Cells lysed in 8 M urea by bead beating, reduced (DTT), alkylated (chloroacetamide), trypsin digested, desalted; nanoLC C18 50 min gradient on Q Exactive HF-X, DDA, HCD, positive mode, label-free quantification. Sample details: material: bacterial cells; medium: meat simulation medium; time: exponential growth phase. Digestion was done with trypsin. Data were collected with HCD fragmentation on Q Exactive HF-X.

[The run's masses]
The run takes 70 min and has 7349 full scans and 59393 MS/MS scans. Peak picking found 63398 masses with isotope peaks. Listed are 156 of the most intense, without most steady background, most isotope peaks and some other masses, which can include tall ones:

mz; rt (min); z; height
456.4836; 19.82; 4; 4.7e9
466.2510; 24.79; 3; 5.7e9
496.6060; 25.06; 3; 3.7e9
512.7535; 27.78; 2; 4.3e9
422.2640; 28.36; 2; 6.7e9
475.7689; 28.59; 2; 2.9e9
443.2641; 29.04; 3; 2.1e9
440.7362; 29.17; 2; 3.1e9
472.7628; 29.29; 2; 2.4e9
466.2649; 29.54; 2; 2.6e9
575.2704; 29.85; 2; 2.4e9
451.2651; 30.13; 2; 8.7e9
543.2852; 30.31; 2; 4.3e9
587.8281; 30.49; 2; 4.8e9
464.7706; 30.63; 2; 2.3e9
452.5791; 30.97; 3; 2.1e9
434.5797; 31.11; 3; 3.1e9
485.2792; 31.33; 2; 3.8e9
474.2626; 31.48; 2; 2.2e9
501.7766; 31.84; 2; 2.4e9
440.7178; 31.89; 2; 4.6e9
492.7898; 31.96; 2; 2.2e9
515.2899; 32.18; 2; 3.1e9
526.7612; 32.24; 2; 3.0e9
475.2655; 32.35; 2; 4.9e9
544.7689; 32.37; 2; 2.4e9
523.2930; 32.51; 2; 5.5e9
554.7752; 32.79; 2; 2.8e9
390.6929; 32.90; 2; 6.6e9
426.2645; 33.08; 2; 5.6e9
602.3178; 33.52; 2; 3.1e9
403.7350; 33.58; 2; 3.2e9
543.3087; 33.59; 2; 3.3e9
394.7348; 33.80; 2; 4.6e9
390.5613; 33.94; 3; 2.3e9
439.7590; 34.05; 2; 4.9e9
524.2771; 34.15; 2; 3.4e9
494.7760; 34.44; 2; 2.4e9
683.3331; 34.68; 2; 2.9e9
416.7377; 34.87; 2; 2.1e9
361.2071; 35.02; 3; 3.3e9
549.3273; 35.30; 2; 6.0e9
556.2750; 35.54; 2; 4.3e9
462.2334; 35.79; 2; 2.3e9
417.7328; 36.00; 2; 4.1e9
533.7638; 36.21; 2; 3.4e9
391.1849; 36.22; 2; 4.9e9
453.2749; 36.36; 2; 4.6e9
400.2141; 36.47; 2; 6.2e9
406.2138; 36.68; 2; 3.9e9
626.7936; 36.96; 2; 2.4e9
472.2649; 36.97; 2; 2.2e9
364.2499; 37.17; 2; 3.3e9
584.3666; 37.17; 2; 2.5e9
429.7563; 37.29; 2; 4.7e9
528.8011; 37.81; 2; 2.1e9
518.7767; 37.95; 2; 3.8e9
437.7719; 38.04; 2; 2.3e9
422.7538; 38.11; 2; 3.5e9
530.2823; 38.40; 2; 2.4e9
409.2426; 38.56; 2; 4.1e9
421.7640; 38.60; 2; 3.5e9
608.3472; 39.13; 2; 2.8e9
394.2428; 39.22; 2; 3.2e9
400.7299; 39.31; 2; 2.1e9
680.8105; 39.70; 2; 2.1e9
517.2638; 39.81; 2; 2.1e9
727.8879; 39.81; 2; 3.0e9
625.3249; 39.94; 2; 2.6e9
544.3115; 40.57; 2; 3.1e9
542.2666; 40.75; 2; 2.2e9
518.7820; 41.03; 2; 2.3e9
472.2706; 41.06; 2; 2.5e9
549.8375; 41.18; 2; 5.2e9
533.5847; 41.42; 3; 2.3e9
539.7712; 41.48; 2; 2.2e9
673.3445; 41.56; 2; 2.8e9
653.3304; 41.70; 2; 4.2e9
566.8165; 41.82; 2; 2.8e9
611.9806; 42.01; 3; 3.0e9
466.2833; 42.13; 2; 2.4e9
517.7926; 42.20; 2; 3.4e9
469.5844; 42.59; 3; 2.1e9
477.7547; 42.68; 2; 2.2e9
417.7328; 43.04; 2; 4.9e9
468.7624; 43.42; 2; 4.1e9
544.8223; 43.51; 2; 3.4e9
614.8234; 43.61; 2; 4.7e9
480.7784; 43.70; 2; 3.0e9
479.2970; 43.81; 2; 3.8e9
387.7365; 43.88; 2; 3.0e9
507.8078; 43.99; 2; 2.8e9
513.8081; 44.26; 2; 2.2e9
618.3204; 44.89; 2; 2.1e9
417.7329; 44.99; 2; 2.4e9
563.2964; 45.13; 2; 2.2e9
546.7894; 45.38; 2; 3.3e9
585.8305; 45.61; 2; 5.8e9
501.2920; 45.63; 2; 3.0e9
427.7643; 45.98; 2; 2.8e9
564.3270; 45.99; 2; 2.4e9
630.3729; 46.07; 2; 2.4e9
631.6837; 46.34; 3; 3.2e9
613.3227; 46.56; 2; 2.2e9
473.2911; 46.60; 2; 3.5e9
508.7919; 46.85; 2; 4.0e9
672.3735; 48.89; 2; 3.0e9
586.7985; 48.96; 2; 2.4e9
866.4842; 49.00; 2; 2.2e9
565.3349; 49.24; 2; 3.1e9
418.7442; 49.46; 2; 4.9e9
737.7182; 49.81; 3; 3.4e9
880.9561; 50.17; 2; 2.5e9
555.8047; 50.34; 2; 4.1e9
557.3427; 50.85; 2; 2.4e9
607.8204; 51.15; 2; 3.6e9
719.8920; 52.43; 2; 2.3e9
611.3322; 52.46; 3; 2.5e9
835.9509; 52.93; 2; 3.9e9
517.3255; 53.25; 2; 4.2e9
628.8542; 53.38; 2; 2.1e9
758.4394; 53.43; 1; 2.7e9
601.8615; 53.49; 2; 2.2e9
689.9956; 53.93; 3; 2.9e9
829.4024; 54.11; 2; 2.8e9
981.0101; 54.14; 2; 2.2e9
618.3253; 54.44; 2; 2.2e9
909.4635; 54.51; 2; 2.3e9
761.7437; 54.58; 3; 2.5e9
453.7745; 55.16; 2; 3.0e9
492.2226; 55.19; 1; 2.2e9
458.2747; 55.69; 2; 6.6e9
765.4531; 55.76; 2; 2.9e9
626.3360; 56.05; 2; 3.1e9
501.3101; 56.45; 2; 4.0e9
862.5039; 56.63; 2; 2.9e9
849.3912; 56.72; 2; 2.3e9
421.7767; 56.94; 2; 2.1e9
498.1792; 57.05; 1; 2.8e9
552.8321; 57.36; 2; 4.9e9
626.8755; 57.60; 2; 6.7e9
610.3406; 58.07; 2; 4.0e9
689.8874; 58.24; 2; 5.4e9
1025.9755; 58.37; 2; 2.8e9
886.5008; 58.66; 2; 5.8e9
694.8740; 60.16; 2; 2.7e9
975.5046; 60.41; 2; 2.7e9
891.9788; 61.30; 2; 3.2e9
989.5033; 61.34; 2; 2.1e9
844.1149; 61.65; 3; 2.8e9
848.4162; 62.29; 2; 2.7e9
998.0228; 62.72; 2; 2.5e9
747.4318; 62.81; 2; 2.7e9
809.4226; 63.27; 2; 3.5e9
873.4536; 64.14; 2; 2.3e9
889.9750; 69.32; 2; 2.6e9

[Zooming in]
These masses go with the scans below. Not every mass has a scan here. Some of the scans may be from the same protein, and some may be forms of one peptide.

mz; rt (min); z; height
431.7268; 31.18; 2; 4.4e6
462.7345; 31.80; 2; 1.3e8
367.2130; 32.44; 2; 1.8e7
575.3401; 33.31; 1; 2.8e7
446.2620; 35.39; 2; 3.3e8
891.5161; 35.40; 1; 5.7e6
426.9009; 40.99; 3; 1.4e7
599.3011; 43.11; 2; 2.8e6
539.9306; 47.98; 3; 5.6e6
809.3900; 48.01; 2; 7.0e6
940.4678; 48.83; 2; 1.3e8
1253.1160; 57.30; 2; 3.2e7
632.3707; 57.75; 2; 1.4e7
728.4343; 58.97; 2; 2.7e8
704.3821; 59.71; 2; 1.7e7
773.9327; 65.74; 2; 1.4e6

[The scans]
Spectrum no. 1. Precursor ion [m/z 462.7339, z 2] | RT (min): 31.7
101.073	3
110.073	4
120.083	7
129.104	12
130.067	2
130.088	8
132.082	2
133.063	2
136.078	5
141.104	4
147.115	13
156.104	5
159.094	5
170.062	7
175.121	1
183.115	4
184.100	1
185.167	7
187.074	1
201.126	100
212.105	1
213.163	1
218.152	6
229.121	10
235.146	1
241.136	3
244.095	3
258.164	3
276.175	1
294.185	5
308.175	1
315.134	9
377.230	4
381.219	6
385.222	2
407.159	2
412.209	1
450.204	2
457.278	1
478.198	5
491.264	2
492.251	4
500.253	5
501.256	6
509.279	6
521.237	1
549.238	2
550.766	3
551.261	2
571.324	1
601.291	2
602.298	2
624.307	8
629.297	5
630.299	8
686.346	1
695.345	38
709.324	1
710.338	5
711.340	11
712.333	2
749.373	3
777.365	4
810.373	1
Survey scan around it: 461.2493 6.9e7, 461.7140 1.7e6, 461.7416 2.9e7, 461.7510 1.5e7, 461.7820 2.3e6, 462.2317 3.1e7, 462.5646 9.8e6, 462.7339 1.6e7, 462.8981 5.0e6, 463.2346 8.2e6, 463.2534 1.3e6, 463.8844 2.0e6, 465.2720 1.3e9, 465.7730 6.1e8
Suggested sequence: DIADQYAK via the M+1 peak [99%]
Annotation: 101.073 (immonium Q); 129.104 (y1-H2O); 130.088 (y1-NH3); 136.078 (immonium Y); 147.115 (y1); 187.074 (internal AD); 201.126 (a2); 218.152 (y2); 229.121 (b2); 244.095 (internal DQ); 315.134 (internal ADQ); 381.219 (y3); 407.159 (internal DQY); 478.198 (internal ADQY); 491.264 (y4-H2O); 492.251 (y4-NH3); 509.279 (y4); 624.307 (y5); 695.345 (y6)

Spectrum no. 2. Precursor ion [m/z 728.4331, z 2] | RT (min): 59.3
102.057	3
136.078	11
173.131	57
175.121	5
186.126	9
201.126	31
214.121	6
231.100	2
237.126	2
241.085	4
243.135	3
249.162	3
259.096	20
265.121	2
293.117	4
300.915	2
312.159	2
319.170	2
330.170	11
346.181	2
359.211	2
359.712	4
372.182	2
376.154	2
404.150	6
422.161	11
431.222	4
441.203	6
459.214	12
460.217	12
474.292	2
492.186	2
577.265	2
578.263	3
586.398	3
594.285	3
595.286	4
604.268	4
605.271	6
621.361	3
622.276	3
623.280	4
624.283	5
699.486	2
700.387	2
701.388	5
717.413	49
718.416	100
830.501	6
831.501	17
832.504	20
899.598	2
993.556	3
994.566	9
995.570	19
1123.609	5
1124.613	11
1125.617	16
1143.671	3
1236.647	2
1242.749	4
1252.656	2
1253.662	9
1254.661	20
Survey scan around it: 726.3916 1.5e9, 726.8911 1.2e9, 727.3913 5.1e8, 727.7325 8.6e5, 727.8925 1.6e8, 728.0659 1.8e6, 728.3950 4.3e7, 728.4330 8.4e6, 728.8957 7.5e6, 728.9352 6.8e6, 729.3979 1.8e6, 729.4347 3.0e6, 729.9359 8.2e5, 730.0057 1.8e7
Suggested sequence: NVVDESILGGVILK [90%]
Annotation: 102.057 (immonium E); 186.126 (a2); 214.121 (b2); 586.398 (y6); 699.486 (y7); 899.598 (y9); 1143.671 (y11); 1242.749 (y12)

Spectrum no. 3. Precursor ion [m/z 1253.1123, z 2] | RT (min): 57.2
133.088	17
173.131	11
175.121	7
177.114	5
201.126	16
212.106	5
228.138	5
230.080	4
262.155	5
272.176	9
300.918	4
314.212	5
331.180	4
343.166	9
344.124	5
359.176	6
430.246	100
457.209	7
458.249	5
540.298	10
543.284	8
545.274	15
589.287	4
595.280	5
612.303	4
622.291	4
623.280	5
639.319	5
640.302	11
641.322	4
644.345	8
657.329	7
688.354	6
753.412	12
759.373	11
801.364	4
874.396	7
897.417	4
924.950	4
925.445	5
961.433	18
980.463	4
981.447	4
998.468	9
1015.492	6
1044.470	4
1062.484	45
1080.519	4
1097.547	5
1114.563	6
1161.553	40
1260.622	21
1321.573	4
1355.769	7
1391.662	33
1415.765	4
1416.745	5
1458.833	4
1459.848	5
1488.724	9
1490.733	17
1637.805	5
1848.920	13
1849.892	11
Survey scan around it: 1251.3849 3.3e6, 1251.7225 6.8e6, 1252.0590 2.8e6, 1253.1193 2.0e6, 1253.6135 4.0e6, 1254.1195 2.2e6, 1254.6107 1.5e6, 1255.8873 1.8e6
Suggested sequence: TVLNDNPNFVMVVTSDDVDPASR [99%]
Annotation: 173.131 (a2); 175.121 (y1); 201.126 (b2); 212.106 (internal NP); 228.138 (internal LN); 230.080 (internal ND); 262.155 (y2); 314.212 (b3); 343.166 (internal LND); 344.124 (internal NDN); 359.176 (internal PNF); 430.246 (y4); 457.209 (internal LNDN); 543.284 (b5); 545.274 (y5); 589.287 (internal PNFVM); 639.319 (b6-H2O); 640.302 (b6-NH3); 644.345 (y6); 657.329 (b6); 688.354 (internal PNFVMV); 759.373 (y7); 874.396 (y8); 924.950 (y17++); 925.445 (y17++ 13C); 961.433 (y9); 998.468 (b9-NH3); 1015.492 (b9); 1044.470 (y10-H2O); 1062.484 (y10); 1097.547 (b10-NH3); 1114.563 (b10); 1161.553 (y11); 1260.622 (y12); 1391.662 (y13); 1490.733 (y14); 1637.805 (y15)

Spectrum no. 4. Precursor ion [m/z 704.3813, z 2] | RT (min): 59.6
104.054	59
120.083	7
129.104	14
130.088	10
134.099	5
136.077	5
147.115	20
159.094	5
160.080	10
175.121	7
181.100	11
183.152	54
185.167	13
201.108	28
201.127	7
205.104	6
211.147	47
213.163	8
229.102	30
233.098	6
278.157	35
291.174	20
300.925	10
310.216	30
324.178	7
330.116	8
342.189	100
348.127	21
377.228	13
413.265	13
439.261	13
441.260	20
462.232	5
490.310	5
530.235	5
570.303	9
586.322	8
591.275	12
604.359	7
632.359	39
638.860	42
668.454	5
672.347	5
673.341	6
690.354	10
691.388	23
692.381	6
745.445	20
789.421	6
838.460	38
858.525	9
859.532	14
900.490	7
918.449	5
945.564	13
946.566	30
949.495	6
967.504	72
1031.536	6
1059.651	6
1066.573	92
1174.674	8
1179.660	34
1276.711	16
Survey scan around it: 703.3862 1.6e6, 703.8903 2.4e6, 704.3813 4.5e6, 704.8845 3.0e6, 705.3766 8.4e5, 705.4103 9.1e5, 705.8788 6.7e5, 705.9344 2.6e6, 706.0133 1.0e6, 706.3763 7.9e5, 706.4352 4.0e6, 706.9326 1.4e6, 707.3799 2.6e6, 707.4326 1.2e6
Suggested sequence: MPIVEFSNLVMK [99%]
Annotation: 104.054 (immonium M); 120.083 (immonium F); 129.104 (y1-H2O); 130.088 (y1-NH3); 147.115 (y1); 183.152 (internal PI-CO); 185.167 (internal IV-CO); 201.108 (a2); 211.147 (internal PI); 213.163 (internal IV); 229.102 (b2); 278.157 (y2); 310.216 (internal PIV); 324.178 (b3-H2O); 342.189 (b3); 377.228 (y3); 413.265 (a4); 439.261 (internal PIVE); 441.260 (b4); 490.310 (y4); 570.303 (b5); 604.359 (y5); 638.860 (y11++); 691.388 (y6); 838.460 (y7); 918.449 (b8); 949.495 (y8-H2O); 967.504 (y8); 1031.536 (b9); 1066.573 (y9); 1179.660 (y10); 1276.711 (y11)
Probably co-isolated: MTDLSIIPFGGVR, 2+, precursor 703.39. Ions: 175.121 (y1); 233.098 (b2); 348.127 (b3); 632.359 (y6); 745.445 (y7); 858.525 (y8); 945.564 (y9)

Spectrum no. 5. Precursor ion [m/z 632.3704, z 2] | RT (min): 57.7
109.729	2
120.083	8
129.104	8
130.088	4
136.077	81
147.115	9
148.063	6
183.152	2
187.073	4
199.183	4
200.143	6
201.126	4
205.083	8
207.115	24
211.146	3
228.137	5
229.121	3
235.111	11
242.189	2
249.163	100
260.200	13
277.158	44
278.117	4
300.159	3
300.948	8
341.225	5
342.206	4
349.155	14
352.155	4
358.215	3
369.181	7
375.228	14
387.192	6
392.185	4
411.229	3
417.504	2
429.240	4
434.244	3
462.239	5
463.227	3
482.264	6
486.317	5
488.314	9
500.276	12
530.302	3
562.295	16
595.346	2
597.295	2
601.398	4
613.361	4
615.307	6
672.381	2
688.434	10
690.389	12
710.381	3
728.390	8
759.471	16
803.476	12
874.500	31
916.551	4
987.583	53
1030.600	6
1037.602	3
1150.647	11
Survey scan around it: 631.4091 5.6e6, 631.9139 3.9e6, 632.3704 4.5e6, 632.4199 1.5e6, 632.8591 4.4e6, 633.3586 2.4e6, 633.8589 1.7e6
Suggested sequence: IYLDASLIDIK [99%]
Annotation: 129.104 (y1-H2O); 130.088 (y1-NH3); 136.077 (immonium Y); 147.115 (y1); 187.073 (internal DA); 201.126 (internal SL); 229.121 (internal LD); 242.189 (y2-H2O); 249.163 (a2); 260.200 (y2); 277.158 (b2); 300.159 (internal LDA); 342.206 (internal LID); 375.228 (y3); 387.192 (internal LDAS); 392.185 (internal YLD); 429.240 (y8-NH3++); 463.227 (internal YLDA); 488.314 (y4); 601.398 (y5); 688.434 (y6); 759.471 (y7); 874.500 (y8); 987.583 (y9); 1150.647 (y10)
Probably co-isolated: AYNLIKPLFGE, 2+, precursor 632.86. Ions: 148.063 (y1); 205.083 (y2); 235.111 (b2); 349.155 (b3); 352.155 (y3); 462.239 (b4); 562.295 (y5); 690.389 (y6); 803.476 (y7); 1030.600 (y9)

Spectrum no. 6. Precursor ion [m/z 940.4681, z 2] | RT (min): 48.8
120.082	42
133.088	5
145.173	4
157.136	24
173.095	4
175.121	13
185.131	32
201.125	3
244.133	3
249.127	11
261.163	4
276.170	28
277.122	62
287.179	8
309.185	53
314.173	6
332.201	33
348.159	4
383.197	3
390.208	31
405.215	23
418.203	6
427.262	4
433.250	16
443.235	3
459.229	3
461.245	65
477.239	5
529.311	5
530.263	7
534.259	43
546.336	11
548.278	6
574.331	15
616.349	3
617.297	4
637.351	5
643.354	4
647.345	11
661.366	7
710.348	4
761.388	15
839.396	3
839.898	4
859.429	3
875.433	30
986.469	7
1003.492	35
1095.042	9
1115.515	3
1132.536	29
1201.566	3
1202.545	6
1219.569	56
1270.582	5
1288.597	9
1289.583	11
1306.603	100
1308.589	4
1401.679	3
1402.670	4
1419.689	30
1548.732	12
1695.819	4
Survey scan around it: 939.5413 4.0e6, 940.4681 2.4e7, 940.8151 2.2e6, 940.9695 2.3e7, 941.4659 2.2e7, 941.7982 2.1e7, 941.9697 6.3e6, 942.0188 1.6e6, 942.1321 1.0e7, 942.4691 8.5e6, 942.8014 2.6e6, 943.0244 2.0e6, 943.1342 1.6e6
Suggested sequence: AIFELSSEQNNIEETR [99%]
Annotation: 120.082 (immonium F); 157.136 (a2); 175.121 (y1); 185.131 (b2); 201.125 (internal LS); 249.127 (internal FE-CO); 261.163 (internal IF); 276.170 (y2); 277.122 (internal FE); 332.201 (b3); 390.208 (internal IFE); 405.215 (y3); 433.250 (a4); 443.235 (b4-H2O); 461.245 (b4); 477.239 (internal FELS); 534.259 (y4); 546.336 (a5); 574.331 (b5); 643.354 (b6-H2O); 647.345 (y5); 661.366 (b6); 710.348 (y12++); 761.388 (y6); 839.396 (y14-H2O++); 839.898 (y14-NH3++); 859.429 (b8-H2O); 875.433 (y7); 986.469 (y8-NH3); 1003.492 (y8); 1115.515 (y9-NH3); 1132.536 (y9); 1201.566 (y10-H2O); 1202.545 (y10-NH3); 1219.569 (y10); 1288.597 (y11-H2O); 1289.583 (y11-NH3); 1306.603 (y11); 1401.679 (y12-H2O); 1402.670 (y12-NH3); 1419.689 (y12); 1548.732 (y13)

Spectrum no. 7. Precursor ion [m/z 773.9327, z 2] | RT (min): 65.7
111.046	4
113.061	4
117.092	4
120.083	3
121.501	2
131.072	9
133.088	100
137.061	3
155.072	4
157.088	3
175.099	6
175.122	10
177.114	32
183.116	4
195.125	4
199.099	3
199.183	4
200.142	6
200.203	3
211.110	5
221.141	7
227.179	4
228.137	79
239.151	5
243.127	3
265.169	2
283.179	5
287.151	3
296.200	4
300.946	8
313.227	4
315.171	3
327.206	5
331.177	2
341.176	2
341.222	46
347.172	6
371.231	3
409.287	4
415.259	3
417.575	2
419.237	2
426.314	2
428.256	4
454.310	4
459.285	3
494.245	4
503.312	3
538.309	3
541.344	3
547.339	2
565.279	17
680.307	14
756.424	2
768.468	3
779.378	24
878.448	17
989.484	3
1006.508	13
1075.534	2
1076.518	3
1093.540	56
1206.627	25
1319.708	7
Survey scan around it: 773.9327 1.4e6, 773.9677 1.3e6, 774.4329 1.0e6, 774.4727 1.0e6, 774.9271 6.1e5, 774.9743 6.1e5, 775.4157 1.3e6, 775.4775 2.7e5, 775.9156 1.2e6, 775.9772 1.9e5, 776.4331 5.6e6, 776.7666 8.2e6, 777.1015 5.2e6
Suggested sequence: LNILSQVVDAFGDR [90%]
Annotation: 120.083 (immonium F); 175.122 (y1); 199.183 (internal IL-CO); 200.142 (a2); 211.110 (b2-NH3); 227.179 (internal IL); 228.137 (b2); 313.227 (a3); 315.171 (internal SQV); 327.206 (internal QVV); 341.222 (b3); 347.172 (y3); 426.314 (a4); 428.256 (internal NILS); 454.310 (b4); 494.245 (y4); 541.344 (b5); 565.279 (y5); 680.307 (y6); 768.468 (b7); 779.378 (y7); 878.448 (y8); 989.484 (y9-NH3); 1006.508 (y9); 1075.534 (y10-H2O); 1076.518 (y10-NH3); 1093.540 (y10); 1206.627 (y11); 1319.708 (y12)

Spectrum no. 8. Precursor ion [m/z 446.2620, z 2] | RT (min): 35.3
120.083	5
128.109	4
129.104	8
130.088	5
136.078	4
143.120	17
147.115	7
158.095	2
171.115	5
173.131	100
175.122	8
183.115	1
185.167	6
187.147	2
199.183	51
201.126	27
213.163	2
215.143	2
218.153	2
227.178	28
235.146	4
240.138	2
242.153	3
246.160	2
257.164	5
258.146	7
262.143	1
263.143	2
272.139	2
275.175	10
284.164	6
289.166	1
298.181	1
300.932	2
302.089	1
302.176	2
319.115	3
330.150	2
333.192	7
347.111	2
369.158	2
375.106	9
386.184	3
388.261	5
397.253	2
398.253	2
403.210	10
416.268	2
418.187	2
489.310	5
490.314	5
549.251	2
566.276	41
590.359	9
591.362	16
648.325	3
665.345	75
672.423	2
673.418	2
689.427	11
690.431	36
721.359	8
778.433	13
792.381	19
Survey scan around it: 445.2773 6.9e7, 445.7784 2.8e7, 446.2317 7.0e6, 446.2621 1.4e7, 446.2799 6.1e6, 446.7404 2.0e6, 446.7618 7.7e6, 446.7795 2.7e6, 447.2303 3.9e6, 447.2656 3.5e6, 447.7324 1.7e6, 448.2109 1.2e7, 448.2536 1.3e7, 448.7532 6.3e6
Suggested sequence: LLVYNNR [99%]
Annotation: 136.078 (immonium Y); 158.095 (y1-NH3); 175.122 (y1); 199.183 (a2); 227.178 (b2); 272.139 (y2-NH3); 289.166 (y2); 386.184 (y3-NH3); 403.210 (y3); 489.310 (b4); 549.251 (y4-NH3); 566.276 (y4); 648.325 (y5-NH3); 665.345 (y5); 778.433 (y6)

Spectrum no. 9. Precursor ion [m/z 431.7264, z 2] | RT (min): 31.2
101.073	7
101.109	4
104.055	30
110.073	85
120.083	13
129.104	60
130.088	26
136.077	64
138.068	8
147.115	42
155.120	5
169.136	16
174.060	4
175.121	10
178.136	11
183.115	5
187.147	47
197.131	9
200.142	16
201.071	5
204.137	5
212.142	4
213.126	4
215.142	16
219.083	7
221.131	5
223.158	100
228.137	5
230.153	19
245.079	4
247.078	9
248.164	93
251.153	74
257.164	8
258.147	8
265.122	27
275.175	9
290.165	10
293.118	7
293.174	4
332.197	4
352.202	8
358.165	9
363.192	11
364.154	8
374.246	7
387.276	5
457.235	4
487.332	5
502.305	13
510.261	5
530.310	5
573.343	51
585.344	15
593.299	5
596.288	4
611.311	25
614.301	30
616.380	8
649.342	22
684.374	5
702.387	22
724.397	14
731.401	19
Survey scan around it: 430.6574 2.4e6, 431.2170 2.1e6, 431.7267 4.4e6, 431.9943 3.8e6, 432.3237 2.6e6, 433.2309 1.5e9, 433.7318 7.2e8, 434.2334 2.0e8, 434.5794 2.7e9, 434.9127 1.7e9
Suggested sequence: MDELVQK [90%]
Annotation: 101.073 (immonium Q); 101.109 (immonium K); 104.055 (immonium M); 129.104 (y1-H2O); 130.088 (y1-NH3); 147.115 (y1); 219.083 (a2); 247.078 (b2); 257.164 (y2-H2O); 258.147 (y2-NH3); 275.175 (y2); 374.246 (y3); 487.332 (y4); 616.380 (y5); 731.401 (y6)

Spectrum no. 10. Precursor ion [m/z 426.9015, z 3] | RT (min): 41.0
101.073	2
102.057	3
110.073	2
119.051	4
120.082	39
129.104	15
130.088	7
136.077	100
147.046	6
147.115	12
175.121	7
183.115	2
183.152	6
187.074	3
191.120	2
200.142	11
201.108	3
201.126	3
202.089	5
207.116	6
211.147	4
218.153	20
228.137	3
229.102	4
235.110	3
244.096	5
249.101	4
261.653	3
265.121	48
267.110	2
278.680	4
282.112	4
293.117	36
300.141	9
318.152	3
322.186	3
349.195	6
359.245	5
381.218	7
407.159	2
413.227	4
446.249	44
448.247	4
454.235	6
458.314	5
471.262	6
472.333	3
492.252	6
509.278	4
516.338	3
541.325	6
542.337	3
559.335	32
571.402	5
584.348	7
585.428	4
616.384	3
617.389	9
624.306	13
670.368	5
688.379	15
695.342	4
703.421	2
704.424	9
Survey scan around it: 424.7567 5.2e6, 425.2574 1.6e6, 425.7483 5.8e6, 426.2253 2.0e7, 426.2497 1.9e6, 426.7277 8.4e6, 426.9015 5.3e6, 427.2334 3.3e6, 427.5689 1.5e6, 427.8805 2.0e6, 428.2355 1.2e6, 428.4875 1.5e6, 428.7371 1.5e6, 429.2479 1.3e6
Suggested sequence: NLKDIADQYAK [99%]
Annotation: 101.073 (immonium Q); 129.104 (y1-H2O); 130.088 (y1-NH3); 136.077 (immonium Y); 147.115 (y1); 200.142 (a2); 201.126 (y2-NH3); 218.153 (y2); 228.137 (b2); 381.218 (y3); 407.159 (internal DQY); 454.235 (b4-NH3); 471.262 (b4); 492.252 (y4-NH3); 509.278 (y4); 584.348 (b5); 624.306 (y5); 695.342 (y6)
Probably co-isolated: YELPMAK, 2+, precursor 426.23. Ions: 293.117 (b2); 349.195 (y3); 446.249 (y4); 559.335 (y5); 688.379 (y6)

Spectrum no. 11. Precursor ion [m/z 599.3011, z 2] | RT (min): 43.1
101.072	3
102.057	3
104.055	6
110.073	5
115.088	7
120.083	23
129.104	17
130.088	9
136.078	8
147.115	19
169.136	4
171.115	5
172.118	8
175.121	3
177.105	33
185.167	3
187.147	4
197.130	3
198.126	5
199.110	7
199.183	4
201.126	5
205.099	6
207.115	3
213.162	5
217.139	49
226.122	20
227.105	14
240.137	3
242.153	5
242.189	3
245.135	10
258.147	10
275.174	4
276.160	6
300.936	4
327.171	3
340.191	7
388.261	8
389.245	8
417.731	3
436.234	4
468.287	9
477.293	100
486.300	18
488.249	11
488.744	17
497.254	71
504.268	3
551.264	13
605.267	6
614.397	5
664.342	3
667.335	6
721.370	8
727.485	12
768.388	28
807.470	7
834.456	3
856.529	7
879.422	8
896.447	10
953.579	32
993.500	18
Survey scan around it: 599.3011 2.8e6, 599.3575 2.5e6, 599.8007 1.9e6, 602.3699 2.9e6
Suggested sequence: GFPQTYDLEK [99%]
Annotation: 101.072 (immonium Q); 102.057 (immonium E); 120.083 (immonium F); 129.104 (y1-H2O); 130.088 (y1-NH3); 136.078 (immonium Y); 147.115 (y1); 177.105 (a2); 205.099 (b2); 258.147 (y2-H2O); 276.160 (y2); 327.171 (internal PQT); 389.245 (y3); 488.249 (y8-H2O++); 488.744 (y8-NH3++); 497.254 (y8++); 504.268 (y4); 605.267 (internal PQTYD); 667.335 (y5); 768.388 (y6); 879.422 (y7-NH3); 896.447 (y7); 993.500 (y8)
Probably co-isolated: MLPELKPIEK, 2+, precursor 599.36. Ions: 245.135 (b2); 486.300 (y4); 614.397 (y5); 727.485 (y6); 856.529 (y7); 953.579 (y8)

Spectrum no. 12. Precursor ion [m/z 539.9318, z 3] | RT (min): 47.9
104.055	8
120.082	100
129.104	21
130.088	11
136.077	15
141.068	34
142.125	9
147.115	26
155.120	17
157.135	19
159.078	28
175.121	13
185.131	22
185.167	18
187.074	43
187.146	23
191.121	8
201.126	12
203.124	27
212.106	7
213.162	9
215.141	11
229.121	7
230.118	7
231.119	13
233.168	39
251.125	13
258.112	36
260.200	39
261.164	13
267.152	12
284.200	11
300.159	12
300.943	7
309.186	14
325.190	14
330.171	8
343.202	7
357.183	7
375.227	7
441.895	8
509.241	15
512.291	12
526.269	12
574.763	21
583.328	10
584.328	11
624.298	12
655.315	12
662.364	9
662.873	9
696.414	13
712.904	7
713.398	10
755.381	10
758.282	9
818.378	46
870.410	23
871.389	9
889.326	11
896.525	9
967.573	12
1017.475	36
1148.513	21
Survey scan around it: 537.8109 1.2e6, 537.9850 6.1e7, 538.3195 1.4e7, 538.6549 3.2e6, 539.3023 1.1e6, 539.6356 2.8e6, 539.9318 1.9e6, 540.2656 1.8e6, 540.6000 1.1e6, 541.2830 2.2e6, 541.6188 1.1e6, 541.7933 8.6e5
Suggested sequence: ADALVMFDENHDIK [99%]
Annotation: 104.055 (immonium M); 120.082 (immonium F); 129.104 (y1-H2O); 130.088 (y1-NH3); 147.115 (y1); 157.135 (internal AL-CO); 159.078 (a2); 185.131 (internal AL); 185.167 (internal LV-CO); 187.074 (b2); 201.126 (internal DI-CO); 203.124 (internal VM-CO); 213.162 (internal LV); 229.121 (internal DI); 230.118 (a3); 231.119 (internal VM); 258.112 (b3); 260.200 (y2); 284.200 (internal ALV); 300.159 (internal DAL); 375.227 (y3); 509.241 (y8++); 512.291 (y4); 574.763 (y9++); 624.298 (y10++); 755.381 (y6); 870.410 (y7); 1017.475 (y8); 1148.513 (y9)

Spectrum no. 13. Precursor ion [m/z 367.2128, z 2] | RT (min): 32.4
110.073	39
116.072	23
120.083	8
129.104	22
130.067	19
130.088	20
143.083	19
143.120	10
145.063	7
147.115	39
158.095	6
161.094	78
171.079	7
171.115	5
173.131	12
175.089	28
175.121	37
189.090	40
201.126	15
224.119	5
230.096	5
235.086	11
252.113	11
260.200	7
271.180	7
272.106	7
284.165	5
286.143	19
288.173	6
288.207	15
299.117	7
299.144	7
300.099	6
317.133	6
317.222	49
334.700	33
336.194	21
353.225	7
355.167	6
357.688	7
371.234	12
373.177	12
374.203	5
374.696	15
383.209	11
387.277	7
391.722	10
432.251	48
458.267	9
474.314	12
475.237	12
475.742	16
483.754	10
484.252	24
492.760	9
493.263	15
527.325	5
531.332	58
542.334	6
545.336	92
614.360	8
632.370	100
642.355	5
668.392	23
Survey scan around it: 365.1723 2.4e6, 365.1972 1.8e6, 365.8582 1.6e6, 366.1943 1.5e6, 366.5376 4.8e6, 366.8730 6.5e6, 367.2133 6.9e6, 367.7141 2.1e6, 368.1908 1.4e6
Suggested sequence: TSLN[Deamidated]GIK [99%]
Annotation: 129.104 (y1-H2O); 130.088 (y1-NH3); 143.120 (internal GI-CO); 147.115 (y1); 161.094 (a2); 171.079 (b2-H2O); 171.115 (internal GI); 173.131 (internal SL-CO); 189.090 (b2); 201.126 (internal SL); 260.200 (y2); 284.165 (b3-H2O); 286.143 (internal LN[Deamidated]G); 317.222 (y3); 373.177 (internal SLN[Deamidated]G); 432.251 (y4); 545.336 (y5); 614.360 (y6-H2O); 632.370 (y6)

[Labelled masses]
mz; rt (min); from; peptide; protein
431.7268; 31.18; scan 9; MDELVQK; Pantothenate kinase (A0A9Q3SWQ3)
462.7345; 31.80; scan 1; DIADQYAK via the M+1 peak; atpH
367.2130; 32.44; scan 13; TSLN[Deamidated]GIK; atpH
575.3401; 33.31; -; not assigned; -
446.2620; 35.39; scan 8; LLVYNNR; atpH
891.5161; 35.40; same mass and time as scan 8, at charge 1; LLVYNNR; atpH
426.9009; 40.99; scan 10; NLKDIADQYAK; atpH
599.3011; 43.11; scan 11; GFPQTYDLEK; Pantothenate kinase (A0A9Q3SWQ3)
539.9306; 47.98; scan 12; ADALVMFDENHDIK; Pantothenate kinase (A0A9Q3SWQ3)
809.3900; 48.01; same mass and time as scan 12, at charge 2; ADALVMFDENHDIK; Pantothenate kinase (A0A9Q3SWQ3)
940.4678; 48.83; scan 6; AIFELSSEQNNIEETR; atpH
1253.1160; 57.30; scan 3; TVLNDNPNFVMVVTSDDVDPASR; atpH
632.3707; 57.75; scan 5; IYLDASLIDIK; Pantothenate kinase (A0A9Q3SWQ3)
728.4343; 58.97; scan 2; NVVDESILGGVILK; atpH
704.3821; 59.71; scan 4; MPIVEFSNLVMK; Pantothenate kinase (A0A9Q3SWQ3)
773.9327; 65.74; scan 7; LNILSQVVDAFGDR; atpH

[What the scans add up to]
- Scans 1, 2, 3, 6, 7, 8, 10 and 13: 8 peptides of ATP synthase subunit delta (atpH, A0A9Q3SV77). These scans cover residues 4-60, 81-101 and 144-157 of its 180 residues.
- Scans 4, 5, 9, 11 and 12: 5 peptides of Pantothenate kinase (C122C_0277, A0A9Q3SWQ3). These scans cover residues 1-7, 69-78, 136-146, 174-185 and 206-219 of its 224 residues.